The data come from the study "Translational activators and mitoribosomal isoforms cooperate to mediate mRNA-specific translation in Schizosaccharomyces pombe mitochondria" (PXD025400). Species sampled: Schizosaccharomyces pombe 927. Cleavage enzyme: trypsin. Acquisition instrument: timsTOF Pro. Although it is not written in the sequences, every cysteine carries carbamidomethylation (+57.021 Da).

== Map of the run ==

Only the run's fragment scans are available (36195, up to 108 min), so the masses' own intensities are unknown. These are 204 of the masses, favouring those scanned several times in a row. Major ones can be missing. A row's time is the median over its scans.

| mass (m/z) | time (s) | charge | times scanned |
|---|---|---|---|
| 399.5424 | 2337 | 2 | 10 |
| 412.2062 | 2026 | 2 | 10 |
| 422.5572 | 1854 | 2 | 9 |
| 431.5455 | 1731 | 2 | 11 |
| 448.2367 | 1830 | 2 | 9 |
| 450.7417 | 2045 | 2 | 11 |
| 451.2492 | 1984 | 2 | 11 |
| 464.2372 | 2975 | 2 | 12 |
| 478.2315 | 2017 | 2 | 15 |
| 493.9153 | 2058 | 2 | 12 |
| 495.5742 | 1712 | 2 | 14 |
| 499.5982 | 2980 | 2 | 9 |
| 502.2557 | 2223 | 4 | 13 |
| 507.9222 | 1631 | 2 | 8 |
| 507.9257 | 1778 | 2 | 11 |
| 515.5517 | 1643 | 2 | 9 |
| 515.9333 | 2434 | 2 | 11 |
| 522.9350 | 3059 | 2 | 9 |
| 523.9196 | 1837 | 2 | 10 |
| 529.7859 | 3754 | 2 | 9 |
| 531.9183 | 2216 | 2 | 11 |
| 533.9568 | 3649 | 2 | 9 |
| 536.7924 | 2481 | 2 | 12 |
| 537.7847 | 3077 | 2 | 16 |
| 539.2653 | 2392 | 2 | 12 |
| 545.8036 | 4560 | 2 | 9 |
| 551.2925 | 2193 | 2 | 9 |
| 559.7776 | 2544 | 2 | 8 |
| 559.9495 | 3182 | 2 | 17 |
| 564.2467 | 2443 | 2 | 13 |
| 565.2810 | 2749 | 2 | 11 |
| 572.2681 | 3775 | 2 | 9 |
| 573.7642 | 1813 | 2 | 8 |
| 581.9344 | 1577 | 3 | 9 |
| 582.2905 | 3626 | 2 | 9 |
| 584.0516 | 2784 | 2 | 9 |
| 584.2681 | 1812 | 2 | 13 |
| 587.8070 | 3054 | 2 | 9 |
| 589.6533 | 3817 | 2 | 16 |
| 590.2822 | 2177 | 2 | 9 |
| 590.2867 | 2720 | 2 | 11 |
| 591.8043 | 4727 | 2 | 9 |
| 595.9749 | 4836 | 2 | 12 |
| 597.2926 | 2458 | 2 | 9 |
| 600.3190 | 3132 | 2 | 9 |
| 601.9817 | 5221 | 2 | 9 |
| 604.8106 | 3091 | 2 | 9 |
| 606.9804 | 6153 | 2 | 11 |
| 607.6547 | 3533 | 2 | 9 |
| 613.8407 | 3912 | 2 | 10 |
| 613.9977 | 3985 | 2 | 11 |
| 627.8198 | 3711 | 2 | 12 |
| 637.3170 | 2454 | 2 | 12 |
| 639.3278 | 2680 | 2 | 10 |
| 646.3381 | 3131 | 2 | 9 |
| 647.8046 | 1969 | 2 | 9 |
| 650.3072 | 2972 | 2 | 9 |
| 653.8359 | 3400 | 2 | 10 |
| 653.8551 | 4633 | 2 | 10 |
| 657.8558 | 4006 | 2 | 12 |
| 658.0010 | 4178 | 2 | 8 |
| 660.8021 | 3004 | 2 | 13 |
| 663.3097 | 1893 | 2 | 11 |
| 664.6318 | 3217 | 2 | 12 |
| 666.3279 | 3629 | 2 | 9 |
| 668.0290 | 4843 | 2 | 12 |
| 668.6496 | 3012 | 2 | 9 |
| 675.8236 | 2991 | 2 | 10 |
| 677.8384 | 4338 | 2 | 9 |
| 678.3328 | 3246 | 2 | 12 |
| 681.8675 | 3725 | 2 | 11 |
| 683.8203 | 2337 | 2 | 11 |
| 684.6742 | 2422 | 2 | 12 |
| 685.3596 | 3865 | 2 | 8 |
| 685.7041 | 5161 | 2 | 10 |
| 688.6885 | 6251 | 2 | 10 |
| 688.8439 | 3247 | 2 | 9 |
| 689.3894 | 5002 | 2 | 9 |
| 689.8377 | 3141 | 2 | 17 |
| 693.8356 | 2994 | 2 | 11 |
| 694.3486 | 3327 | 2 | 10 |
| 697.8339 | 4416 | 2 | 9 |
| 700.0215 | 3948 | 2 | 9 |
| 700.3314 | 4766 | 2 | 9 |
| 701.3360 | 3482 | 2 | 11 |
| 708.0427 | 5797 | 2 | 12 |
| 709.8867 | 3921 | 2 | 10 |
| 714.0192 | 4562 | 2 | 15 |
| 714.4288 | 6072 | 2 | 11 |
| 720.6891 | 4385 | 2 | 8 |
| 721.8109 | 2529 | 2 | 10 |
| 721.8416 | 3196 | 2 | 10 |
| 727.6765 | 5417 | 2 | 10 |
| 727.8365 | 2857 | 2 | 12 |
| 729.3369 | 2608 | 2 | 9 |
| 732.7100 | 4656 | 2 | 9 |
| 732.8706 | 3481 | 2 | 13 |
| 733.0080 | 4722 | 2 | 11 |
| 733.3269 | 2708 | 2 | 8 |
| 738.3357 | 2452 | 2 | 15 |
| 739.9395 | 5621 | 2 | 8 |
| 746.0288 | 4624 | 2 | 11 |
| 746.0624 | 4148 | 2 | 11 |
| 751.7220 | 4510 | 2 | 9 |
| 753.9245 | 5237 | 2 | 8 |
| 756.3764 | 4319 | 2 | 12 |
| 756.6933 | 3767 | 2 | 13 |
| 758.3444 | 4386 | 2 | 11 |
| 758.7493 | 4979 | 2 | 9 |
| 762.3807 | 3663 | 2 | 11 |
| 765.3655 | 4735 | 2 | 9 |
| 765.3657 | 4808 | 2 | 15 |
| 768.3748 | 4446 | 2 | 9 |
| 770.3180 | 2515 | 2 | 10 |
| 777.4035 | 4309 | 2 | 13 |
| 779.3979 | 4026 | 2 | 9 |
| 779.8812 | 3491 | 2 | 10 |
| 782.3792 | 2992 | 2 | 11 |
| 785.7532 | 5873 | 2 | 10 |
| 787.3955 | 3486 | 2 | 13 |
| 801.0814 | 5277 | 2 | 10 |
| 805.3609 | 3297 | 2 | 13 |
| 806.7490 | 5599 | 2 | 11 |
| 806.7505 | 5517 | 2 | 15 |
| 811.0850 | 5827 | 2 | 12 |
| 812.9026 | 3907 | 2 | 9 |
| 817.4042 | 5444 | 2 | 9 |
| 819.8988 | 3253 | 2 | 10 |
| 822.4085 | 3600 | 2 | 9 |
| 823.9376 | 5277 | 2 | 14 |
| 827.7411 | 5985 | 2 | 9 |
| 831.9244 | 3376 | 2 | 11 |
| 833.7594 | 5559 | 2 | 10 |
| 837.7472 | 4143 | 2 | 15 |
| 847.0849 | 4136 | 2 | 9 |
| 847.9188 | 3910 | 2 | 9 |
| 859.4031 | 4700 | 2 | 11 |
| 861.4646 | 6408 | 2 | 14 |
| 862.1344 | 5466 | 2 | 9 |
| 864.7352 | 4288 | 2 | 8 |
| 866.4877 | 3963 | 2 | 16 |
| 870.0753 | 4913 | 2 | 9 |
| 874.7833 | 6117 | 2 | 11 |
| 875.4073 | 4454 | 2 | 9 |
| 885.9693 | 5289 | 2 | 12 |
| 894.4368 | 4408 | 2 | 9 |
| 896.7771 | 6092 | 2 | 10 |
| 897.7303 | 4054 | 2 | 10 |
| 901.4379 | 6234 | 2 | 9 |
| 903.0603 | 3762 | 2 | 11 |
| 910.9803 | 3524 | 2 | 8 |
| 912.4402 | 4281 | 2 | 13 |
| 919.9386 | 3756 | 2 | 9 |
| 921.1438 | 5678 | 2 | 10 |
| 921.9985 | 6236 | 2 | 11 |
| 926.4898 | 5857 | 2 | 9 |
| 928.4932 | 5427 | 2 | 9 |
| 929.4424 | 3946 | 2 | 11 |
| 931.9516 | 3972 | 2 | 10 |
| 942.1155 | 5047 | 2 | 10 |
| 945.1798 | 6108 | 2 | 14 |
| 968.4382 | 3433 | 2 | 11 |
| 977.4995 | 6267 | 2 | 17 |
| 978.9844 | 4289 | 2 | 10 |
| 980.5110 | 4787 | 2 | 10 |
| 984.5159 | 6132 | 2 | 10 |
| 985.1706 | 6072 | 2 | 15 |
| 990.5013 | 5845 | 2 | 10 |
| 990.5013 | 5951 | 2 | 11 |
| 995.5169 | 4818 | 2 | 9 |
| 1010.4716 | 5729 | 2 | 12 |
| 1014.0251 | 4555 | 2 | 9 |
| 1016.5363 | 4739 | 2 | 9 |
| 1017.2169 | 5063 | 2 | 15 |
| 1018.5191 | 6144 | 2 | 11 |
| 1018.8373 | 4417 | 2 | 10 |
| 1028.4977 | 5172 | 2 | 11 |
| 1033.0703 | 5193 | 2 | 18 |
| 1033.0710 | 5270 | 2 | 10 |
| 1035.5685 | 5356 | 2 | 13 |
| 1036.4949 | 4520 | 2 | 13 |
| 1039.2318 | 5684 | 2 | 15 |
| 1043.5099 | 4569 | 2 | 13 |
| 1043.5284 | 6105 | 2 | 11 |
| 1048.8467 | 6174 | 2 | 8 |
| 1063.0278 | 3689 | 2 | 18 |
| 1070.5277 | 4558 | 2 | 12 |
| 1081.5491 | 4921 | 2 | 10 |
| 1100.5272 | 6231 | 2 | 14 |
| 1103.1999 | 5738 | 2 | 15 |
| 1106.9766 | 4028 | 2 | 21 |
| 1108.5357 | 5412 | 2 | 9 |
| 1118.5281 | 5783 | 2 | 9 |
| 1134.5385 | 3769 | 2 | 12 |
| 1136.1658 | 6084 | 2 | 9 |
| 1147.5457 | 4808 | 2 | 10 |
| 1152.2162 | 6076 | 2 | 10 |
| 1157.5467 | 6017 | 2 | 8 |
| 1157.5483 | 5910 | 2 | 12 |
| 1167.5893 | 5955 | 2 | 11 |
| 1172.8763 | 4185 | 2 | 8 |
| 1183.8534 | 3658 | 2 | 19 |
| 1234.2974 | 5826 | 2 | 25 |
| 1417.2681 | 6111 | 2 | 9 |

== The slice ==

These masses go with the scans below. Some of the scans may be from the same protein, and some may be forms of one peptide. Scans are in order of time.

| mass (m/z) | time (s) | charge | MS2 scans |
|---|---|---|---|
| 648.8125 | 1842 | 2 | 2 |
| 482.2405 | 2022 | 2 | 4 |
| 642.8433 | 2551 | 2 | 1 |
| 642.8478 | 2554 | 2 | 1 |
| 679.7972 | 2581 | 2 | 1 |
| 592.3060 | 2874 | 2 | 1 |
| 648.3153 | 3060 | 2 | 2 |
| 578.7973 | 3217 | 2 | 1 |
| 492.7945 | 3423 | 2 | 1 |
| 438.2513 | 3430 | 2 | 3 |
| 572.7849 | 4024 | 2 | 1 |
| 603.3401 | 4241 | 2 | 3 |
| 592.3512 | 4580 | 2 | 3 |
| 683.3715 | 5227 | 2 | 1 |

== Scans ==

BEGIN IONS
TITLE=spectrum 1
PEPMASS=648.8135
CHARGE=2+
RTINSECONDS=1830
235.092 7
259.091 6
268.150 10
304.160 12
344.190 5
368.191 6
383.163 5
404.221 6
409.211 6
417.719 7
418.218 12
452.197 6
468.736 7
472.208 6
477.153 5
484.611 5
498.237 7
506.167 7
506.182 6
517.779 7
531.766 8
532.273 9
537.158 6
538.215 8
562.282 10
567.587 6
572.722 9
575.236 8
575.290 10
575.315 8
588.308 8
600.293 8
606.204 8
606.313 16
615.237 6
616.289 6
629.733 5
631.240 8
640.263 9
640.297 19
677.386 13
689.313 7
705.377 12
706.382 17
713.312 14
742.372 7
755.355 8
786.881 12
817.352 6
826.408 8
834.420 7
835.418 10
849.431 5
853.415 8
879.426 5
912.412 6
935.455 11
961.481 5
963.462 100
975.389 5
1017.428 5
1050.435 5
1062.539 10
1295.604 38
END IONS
Sequences that fit: {"HRNPTVEEVSE": "confident"}
Source protein: Translocation protein sec62 (sec62, O13787)
Annotated peaks:
m/z 235.092: y2
m/z 344.190: b6-H2O++
m/z 417.719: b7++
m/z 531.766: b9++
m/z 575.290: b10++
m/z 588.308: b5-H2O
m/z 606.313: b5
m/z 640.297: p-NH3++
m/z 677.386: a6
m/z 705.377: b6
m/z 834.420: b7
m/z 963.462: b8
m/z 1062.539: b9

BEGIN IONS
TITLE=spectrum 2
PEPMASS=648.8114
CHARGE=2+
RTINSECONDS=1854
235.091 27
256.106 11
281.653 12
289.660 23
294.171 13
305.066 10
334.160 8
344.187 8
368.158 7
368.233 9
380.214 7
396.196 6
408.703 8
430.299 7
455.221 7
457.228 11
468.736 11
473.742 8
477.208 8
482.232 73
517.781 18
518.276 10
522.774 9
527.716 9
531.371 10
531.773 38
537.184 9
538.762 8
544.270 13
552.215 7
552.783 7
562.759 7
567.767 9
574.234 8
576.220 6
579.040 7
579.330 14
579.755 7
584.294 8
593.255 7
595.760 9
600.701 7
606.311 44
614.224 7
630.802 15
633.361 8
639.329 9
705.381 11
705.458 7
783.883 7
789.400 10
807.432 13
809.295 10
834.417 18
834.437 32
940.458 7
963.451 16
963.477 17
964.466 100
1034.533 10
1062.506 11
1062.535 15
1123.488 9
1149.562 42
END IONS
Same precursor as scan 1 and at about the same time. Recurring here: that scan's b5, b6, b7, b8, b9, b9++ and y2.
Sequences that fit: {"HRNPTVEEVSE": "confident"}
Source protein: Translocation protein sec62 (sec62, O13787)
Annotated peaks:
m/z 235.091: y2
m/z 294.171: b2
m/z 334.160: y3
m/z 344.187: b6-H2O++
m/z 380.214: a3
m/z 408.703: b7-H2O++
m/z 457.228: internal-VEEV
m/z 482.232: b8++
m/z 522.774: b9-H2O++
m/z 531.773: b9++
m/z 574.234: y5-H2O
m/z 606.311: b5
m/z 705.381: b6
m/z 834.417: b7
m/z 963.477: b8
m/z 1034.533: a9
m/z 1062.535: b9
m/z 1149.562: b10

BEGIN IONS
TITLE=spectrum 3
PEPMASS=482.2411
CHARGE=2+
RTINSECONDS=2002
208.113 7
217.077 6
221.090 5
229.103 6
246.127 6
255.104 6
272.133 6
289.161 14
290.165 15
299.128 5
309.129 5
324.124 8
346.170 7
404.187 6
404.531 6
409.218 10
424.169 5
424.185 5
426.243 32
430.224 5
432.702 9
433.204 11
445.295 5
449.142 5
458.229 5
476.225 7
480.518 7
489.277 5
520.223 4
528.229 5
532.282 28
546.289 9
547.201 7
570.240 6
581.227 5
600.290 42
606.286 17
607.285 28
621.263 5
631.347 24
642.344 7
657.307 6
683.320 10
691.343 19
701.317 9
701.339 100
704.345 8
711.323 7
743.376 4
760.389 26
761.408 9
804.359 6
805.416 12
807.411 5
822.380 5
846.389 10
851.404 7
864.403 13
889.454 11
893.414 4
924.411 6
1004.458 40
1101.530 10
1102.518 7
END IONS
Sequences that fit: {"SATSALEER": "probable"}
Source protein: Glutathione hydrolase proenzyme 1 (ggt1, Q9US04)
Annotated peaks:
m/z 433.204: y3
m/z 546.289: y4
m/z 600.290: y5-NH3
m/z 704.345: y6
m/z 805.416: y7

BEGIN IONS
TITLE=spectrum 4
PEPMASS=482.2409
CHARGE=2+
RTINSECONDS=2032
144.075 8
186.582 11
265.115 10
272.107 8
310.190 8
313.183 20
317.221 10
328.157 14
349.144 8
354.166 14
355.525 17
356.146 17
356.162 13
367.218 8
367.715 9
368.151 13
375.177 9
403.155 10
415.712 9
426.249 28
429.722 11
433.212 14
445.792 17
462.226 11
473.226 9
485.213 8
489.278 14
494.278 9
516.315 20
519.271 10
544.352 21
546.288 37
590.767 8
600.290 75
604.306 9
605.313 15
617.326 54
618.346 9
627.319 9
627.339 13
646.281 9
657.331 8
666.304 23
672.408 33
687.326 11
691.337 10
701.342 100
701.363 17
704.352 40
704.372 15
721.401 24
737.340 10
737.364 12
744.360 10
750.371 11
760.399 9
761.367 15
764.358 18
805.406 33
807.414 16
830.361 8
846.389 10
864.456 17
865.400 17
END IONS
The same precursor as scan 3. The peaks in common include scan 3's y4, y6 and y7.
Sequences that fit: {"SATSALEER": "confident"}
Source protein: Glutathione hydrolase proenzyme 1 (ggt1, Q9US04)
Annotated peaks:
m/z 429.722: y8-H2O++
m/z 546.288: y4
m/z 617.326: y5
m/z 687.326: y6-NH3
m/z 704.352: y6
m/z 805.406: y7

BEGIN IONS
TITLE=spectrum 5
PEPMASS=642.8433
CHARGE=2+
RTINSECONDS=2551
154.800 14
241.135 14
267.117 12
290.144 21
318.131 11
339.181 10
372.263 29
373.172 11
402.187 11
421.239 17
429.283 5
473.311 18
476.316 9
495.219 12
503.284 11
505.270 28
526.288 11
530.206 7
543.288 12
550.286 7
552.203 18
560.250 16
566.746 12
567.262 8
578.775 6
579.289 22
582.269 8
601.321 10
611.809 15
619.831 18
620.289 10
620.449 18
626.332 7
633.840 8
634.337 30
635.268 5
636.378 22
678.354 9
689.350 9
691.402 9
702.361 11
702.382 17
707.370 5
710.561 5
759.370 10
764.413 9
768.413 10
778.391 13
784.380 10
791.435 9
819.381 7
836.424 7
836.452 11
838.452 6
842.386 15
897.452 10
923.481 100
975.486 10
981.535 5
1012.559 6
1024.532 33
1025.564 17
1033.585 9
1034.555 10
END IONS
Sequences that fit: {"FLTSEAYTPKK": "confident"}
Source protein: Translocation protein sec62 (sec62, O13787)
Annotated peaks:
m/z 318.131: internal-TSE
m/z 372.263: y3
m/z 473.311: y4
m/z 633.840: p-H2O++
m/z 634.337: p-NH3++
m/z 636.378: y5
m/z 836.452: y7
m/z 923.481: y8
m/z 1024.532: y9

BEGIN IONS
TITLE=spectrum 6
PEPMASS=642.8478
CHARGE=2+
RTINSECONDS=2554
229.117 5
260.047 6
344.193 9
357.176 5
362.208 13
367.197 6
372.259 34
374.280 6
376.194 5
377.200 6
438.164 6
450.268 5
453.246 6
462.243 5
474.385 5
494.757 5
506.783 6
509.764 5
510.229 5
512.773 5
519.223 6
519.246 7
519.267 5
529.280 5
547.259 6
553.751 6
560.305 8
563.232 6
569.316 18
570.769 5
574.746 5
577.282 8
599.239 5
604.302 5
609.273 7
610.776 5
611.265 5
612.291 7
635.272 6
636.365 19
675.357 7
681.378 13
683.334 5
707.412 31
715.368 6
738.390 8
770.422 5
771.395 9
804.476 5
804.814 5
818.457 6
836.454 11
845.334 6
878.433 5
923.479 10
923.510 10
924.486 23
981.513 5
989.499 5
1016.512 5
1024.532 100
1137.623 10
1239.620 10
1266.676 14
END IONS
Same precursor as scan 5 and at about the same time. Recurring here: scan 5's y3, y5, y7, y8 and y9.
Sequences that fit: {"FLTSEAYTPKK": "confident"}
Source protein: Translocation protein sec62 (sec62, O13787)
Annotated peaks:
m/z 344.193: b3-H2O
m/z 362.208: b3
m/z 372.259: y3
m/z 453.246: y8-H2O++
m/z 462.243: y8++
m/z 512.773: y9++
m/z 560.305: y10-H2O++
m/z 569.316: y10++
m/z 636.365: y5
m/z 707.412: y6
m/z 836.454: y7
m/z 923.479: y8
m/z 1024.532: y9
m/z 1137.623: y10

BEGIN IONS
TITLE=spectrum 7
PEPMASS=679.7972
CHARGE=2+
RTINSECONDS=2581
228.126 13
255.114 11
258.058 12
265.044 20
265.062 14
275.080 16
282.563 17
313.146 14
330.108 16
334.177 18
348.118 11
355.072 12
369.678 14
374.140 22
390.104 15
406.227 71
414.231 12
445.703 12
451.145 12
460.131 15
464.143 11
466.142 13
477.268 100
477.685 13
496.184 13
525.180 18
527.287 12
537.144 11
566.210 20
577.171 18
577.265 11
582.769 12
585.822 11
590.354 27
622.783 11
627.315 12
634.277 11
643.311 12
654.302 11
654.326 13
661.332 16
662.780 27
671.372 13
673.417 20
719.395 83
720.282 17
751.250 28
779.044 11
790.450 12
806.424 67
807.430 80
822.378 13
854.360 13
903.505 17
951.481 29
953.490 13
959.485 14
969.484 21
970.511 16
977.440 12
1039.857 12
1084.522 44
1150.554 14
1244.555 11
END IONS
Sequences that fit: {"NCDYSEIAATSK": "confident"}
Source protein: DNA-directed RNA polymerase II subunit RPB9 (rpb9, O74635)
Annotated peaks:
m/z 258.058: b2-NH3
m/z 275.080: b2
m/z 390.104: b3
m/z 406.227: y4
m/z 477.268: y5
m/z 590.354: y6
m/z 622.783: y11++
m/z 719.395: y7
m/z 751.250: b6-H2O
m/z 806.424: y8
m/z 951.481: y9-H2O
m/z 969.484: y9
m/z 1084.522: y10
m/z 1244.555: y11

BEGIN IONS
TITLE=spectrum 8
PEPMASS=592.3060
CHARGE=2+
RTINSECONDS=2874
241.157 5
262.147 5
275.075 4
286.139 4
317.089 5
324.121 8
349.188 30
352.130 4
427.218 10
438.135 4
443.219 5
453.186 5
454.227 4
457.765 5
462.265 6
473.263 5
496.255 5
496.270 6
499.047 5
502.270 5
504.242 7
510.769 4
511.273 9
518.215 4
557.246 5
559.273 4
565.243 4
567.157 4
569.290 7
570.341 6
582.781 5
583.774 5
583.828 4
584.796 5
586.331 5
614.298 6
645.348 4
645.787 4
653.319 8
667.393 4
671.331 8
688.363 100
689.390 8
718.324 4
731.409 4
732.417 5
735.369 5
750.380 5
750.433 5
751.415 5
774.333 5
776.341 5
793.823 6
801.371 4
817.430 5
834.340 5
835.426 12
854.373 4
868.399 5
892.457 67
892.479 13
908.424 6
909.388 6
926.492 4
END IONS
Sequences that fit: {"YKGFPEISSR": "confident"}
Source protein: Translocation protein sec62 (sec62, O13787)
Annotated peaks:
m/z 262.147: y2
m/z 349.188: b3
m/z 427.218: internal-PEIS
m/z 462.265: y4
m/z 496.255: b4
m/z 502.270: y9-NH3++
m/z 510.769: y9++
m/z 671.331: y6-NH3
m/z 688.363: y6
m/z 817.430: b7-H2O
m/z 835.426: b7
m/z 892.457: y8

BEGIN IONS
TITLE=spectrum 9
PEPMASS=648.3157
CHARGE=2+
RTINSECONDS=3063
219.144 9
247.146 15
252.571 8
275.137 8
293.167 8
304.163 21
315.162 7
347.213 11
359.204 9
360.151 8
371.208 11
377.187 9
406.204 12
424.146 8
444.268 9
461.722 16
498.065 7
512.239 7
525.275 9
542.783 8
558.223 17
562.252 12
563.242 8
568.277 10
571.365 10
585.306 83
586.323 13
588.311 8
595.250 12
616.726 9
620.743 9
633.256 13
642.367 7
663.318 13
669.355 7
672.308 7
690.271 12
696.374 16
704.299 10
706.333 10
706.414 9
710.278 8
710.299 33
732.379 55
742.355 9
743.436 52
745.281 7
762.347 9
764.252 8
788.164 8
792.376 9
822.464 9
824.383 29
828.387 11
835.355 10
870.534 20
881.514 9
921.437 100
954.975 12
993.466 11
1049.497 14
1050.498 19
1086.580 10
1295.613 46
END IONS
Sequences that fit: {"VFGAPYDEQAAK": "probable"}
Source protein: Elongation factor 1-gamma (tef3, P40921)
Annotated peaks:
m/z 247.146: b2
m/z 824.383: y7
m/z 921.437: y8
m/z 1049.497: y10

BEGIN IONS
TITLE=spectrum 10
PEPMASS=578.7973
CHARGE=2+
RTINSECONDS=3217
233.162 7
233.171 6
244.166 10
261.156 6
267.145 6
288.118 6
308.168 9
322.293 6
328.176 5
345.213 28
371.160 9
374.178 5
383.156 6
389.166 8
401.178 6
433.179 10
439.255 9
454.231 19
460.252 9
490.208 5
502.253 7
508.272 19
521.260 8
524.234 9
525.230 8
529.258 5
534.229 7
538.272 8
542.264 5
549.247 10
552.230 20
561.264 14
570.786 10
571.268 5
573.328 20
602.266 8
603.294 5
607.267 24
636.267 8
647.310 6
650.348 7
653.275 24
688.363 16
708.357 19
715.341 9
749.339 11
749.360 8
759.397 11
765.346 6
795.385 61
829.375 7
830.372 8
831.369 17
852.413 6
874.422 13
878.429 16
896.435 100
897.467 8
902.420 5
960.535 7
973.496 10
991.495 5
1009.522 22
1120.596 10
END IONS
Compared with scan 5, the neutral mass is about 128.09 Da lighter. Moved by the same mass: scan 5's y3 to 244.166 (y2 here), y4 to 345.213 (y3 here), y7 to 708.357 (y6 here), y8 to 795.385 (y7 here), y9 to 896.435 (y8 here).
Sequences that fit: {"FLTSEAYTPK": "confident"}
Source protein: Translocation protein sec62 (sec62, O13787)
Annotated peaks:
m/z 233.162: a2
m/z 244.166: y2
m/z 261.156: b2
m/z 288.118: internal-SEA
m/z 345.213: y3
m/z 389.166: internal-TSEA
m/z 508.272: y4
m/z 708.357: y6
m/z 795.385: y7
m/z 878.429: y8-H2O
m/z 896.435: y8
m/z 991.495: y9-H2O
m/z 1009.522: y9

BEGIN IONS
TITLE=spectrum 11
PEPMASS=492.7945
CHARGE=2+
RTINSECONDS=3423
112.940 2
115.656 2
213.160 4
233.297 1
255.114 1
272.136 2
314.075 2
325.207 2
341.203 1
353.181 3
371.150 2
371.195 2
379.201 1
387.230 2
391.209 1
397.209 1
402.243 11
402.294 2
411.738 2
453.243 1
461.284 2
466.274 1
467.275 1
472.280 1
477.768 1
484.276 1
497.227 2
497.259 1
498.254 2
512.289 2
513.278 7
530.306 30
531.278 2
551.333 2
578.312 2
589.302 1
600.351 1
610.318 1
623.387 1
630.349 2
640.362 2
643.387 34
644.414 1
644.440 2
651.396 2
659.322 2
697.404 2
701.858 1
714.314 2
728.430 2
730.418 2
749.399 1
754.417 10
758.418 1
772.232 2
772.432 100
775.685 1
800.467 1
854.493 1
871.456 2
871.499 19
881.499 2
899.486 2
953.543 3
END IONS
Sequences that fit: {"LVELQINR": "confident"}
Source protein: Translocation protein sec62 (sec62, O13787)
Annotated peaks:
m/z 213.160: b2
m/z 272.136: y2-NH3
m/z 353.181: internal-ELQ-H2O
m/z 371.195: internal-ELQ
m/z 402.243: y3
m/z 484.276: p-NH3++
m/z 513.278: y4-NH3
m/z 530.306: y4
m/z 643.387: y5
m/z 754.417: y6-H2O
m/z 772.432: y6
m/z 871.499: y7

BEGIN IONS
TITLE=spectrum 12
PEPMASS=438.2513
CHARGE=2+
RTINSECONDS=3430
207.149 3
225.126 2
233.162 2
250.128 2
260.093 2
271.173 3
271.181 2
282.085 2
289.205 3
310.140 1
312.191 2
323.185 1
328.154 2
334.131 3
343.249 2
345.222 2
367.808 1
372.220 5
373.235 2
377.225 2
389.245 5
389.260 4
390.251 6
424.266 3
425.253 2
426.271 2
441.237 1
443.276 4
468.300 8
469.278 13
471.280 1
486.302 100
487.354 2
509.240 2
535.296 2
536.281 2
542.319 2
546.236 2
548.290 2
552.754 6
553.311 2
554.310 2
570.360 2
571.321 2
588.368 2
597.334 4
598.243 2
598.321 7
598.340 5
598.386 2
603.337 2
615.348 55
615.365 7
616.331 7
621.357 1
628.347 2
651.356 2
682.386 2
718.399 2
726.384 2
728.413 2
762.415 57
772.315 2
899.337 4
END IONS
Sequences that fit: {"LFEPTIR": "probable"}
Source protein: Glutathione hydrolase proenzyme 1 (ggt1, Q9US04)
Annotated peaks:
m/z 233.162: a2
m/z 271.173: y2-NH3
m/z 312.191: internal-PTI
m/z 372.220: y3-NH3
m/z 389.245: y3
m/z 441.237: internal-EPTI
m/z 468.300: y4-H2O
m/z 469.278: y4-NH3
m/z 486.302: y4
m/z 597.334: y5-H2O
m/z 598.321: y5-NH3
m/z 615.348: y5
m/z 762.415: y6

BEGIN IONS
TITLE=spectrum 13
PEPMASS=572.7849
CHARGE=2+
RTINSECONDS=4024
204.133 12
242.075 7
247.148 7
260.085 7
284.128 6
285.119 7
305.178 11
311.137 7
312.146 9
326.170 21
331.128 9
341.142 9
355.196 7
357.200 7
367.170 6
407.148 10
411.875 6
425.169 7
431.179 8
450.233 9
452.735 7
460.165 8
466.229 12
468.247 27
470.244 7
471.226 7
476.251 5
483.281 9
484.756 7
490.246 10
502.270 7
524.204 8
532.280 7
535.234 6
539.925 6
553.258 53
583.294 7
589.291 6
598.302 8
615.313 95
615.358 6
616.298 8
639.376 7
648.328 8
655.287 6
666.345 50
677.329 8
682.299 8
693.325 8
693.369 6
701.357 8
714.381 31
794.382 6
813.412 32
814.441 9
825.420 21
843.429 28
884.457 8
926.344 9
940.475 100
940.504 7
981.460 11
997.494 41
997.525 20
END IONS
Sequences that fit: {"FGPEVFYTGK": "confident"}
Source protein: Glutathione hydrolase proenzyme 1 (ggt1, Q9US04)
Annotated peaks:
m/z 204.133: y2
m/z 305.178: y3
m/z 311.137: internal-FY
m/z 326.170: internal-PEV
m/z 450.233: y4-H2O
m/z 468.247: y4
m/z 490.246: y9-H2O++
m/z 615.313: y5
m/z 677.329: b6
m/z 714.381: y6
m/z 825.420: y7-H2O
m/z 843.429: y7
m/z 940.475: y8
m/z 997.494: y9
Probable second peptide in the scan: GSDAFISGFDK [z=2] - b3 260.085, y4 466.229, y5 553.258, y6 666.345, y7 813.412

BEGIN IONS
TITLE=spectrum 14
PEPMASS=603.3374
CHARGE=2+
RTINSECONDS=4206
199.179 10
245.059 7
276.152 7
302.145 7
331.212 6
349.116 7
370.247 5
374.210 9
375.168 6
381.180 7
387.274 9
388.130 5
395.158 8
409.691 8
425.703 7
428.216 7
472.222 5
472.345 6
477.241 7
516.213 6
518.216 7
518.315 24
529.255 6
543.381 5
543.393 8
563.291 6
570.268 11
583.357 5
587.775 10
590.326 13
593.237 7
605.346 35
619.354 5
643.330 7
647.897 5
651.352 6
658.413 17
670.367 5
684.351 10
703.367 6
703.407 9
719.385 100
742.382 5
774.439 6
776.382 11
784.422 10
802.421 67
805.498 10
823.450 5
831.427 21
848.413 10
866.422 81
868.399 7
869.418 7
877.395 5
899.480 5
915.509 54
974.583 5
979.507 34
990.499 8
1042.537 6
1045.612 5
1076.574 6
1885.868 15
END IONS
Sequences that fit: {"LLIM(+15.99)NSMLVR": "confident"}
Source protein: Translocation protein sec62 (sec62, O13787)
Annotated peaks:
m/z 199.179: a2
m/z 349.116: internal-M(+15.99)NS
m/z 370.247: y3-NH3
m/z 374.210: internal-LIM(+15.99)
m/z 375.168: internal-IM(+15.99)N
m/z 387.274: y3
m/z 518.315: y4
m/z 605.346: y5
m/z 670.367: b6-H2O
m/z 719.385: y6
m/z 802.421: y7-CH4SO
m/z 848.413: y7-H2O
m/z 866.422: y7
m/z 915.509: y8-CH4SO
m/z 979.507: y8

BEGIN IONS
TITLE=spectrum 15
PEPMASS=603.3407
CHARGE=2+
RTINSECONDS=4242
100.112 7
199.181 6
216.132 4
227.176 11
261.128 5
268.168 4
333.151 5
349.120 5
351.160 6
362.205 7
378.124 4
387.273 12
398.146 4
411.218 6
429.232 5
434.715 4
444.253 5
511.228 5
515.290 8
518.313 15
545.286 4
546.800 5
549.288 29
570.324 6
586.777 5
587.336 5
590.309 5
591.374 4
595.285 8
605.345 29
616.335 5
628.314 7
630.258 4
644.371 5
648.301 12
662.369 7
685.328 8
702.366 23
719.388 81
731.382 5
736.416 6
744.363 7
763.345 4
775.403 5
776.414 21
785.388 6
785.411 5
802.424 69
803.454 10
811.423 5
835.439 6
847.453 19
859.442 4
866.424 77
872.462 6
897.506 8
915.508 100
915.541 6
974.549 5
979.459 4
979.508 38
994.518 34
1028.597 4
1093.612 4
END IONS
Same precursor as scan 14. Recurring here: scan 14's y3, y4, y5, y6, y7 and y8.
Sequences that fit: {"LLIM(+15.99)NSMLVR": "confident"}
Source protein: Translocation protein sec62 (sec62, O13787)
Annotated peaks:
m/z 199.181: a2
m/z 227.176: b2
m/z 349.120: internal-M(+15.99)NS
m/z 387.273: y3
m/z 518.313: y4
m/z 546.800: y9++
m/z 587.336: y5-H2O
m/z 605.345: y5
m/z 702.366: y6-NH3
m/z 719.388: y6
m/z 802.424: y7-CH4SO
m/z 866.424: y7
m/z 915.508: y8-CH4SO
m/z 979.508: y8
m/z 1028.597: y9-CH4SO

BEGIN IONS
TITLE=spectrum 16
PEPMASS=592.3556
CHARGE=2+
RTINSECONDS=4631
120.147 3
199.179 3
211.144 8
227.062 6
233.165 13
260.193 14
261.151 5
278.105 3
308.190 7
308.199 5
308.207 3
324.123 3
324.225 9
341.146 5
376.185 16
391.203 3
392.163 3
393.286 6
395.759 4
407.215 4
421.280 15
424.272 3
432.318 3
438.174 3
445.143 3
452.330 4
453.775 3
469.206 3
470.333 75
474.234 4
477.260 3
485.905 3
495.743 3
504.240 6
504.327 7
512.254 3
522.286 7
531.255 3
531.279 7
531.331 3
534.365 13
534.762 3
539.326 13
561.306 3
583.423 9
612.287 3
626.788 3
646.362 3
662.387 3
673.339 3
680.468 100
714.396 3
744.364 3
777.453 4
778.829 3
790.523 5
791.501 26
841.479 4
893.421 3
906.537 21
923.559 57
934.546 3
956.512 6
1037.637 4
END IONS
Sequences that fit: {"FIDQPLPIIK": "confident"}
Source protein: Elongation factor 1-gamma (tef3, P40921)
Annotated peaks:
m/z 211.144: internal-PL
m/z 233.165: a2
m/z 260.193: y2
m/z 308.199: internal-PLP
m/z 324.225: internal-LPI
m/z 341.146: internal-DQP
m/z 376.185: b3
m/z 421.280: internal-PLPI
m/z 453.775: y8-NH3++
m/z 470.333: y4
m/z 504.240: b4
m/z 534.365: internal-PLPII
m/z 583.423: y5
m/z 680.468: y6
m/z 714.396: b6
m/z 791.501: y7-NH3
m/z 906.537: y8-NH3
m/z 923.559: y8

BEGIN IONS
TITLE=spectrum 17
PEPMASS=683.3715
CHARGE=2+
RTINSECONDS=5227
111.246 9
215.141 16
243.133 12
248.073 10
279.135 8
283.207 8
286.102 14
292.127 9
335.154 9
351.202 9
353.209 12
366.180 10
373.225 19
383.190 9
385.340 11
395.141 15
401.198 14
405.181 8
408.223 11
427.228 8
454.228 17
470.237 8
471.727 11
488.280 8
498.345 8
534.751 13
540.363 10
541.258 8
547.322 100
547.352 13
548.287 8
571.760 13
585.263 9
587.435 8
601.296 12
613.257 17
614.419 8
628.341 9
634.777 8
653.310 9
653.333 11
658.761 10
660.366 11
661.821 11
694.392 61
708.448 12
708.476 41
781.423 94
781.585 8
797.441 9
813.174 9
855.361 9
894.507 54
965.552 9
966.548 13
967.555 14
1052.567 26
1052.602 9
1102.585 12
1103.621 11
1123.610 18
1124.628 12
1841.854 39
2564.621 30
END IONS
Sequences that fit: {"ELASALSFPVGFK": "confident"}
Source protein: Phospho-2-dehydro-3-deoxyheptonate aldolase, tyrosine-inhibited (aro4, Q9UT09)
Annotated peaks:
m/z 215.141: a2
m/z 243.133: b2
m/z 351.202: y3
m/z 383.190: b4-H2O
m/z 401.198: b4
m/z 454.228: b5-H2O
m/z 547.322: y5
m/z 694.392: y6
m/z 781.423: y7
m/z 894.507: y8
m/z 965.552: y9
m/z 1052.567: y10
m/z 1123.610: y11

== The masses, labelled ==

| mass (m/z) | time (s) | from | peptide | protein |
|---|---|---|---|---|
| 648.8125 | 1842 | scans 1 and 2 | HRNPTVEEVSE | sec62 |
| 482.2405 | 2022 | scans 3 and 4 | SATSALEER | ggt1 |
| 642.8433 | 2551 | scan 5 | FLTSEAYTPKK | sec62 |
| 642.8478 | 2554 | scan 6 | FLTSEAYTPKK | sec62 |
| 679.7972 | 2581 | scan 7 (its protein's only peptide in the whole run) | NCDYSEIAATSK | rpb9 (rests on one peptide) |
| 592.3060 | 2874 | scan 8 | YKGFPEISSR | sec62 |
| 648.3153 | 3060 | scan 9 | VFGAPYDEQAAK | tef3 |
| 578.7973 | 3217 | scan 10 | FLTSEAYTPK | sec62 |
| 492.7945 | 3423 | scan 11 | LVELQINR | sec62 |
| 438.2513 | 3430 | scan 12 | LFEPTIR | ggt1 |
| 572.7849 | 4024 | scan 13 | FGPEVFYTGK | ggt1 |
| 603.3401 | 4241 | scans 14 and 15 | LLIM(+15.99)NSMLVR | sec62 |
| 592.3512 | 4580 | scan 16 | FIDQPLPIIK | tef3 |
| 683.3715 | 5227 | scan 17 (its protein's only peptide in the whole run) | ELASALSFPVGFK | aro4 (rests on one peptide) |

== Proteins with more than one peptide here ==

- Scans 1, 2, 5, 6, 8, 10, 11, 14 and 15: 6 peptides of Translocation protein sec62 (sec62, O13787). These scans cover residues 54-74, 83-92, 105-112 and 263-273 of its 273 residues.
- Scans 3, 4, 12 and 13: 3 peptides of Glutathione hydrolase proenzyme 1 (ggt1, Q9US04). These scans cover residues 36-44, 215-221 and 283-292 of its 630 residues.
- Scans 9 and 16: 2 peptides of Elongation factor 1-gamma (tef3, P40921). These scans cover residues 116-127 and 207-216 of its 409 residues.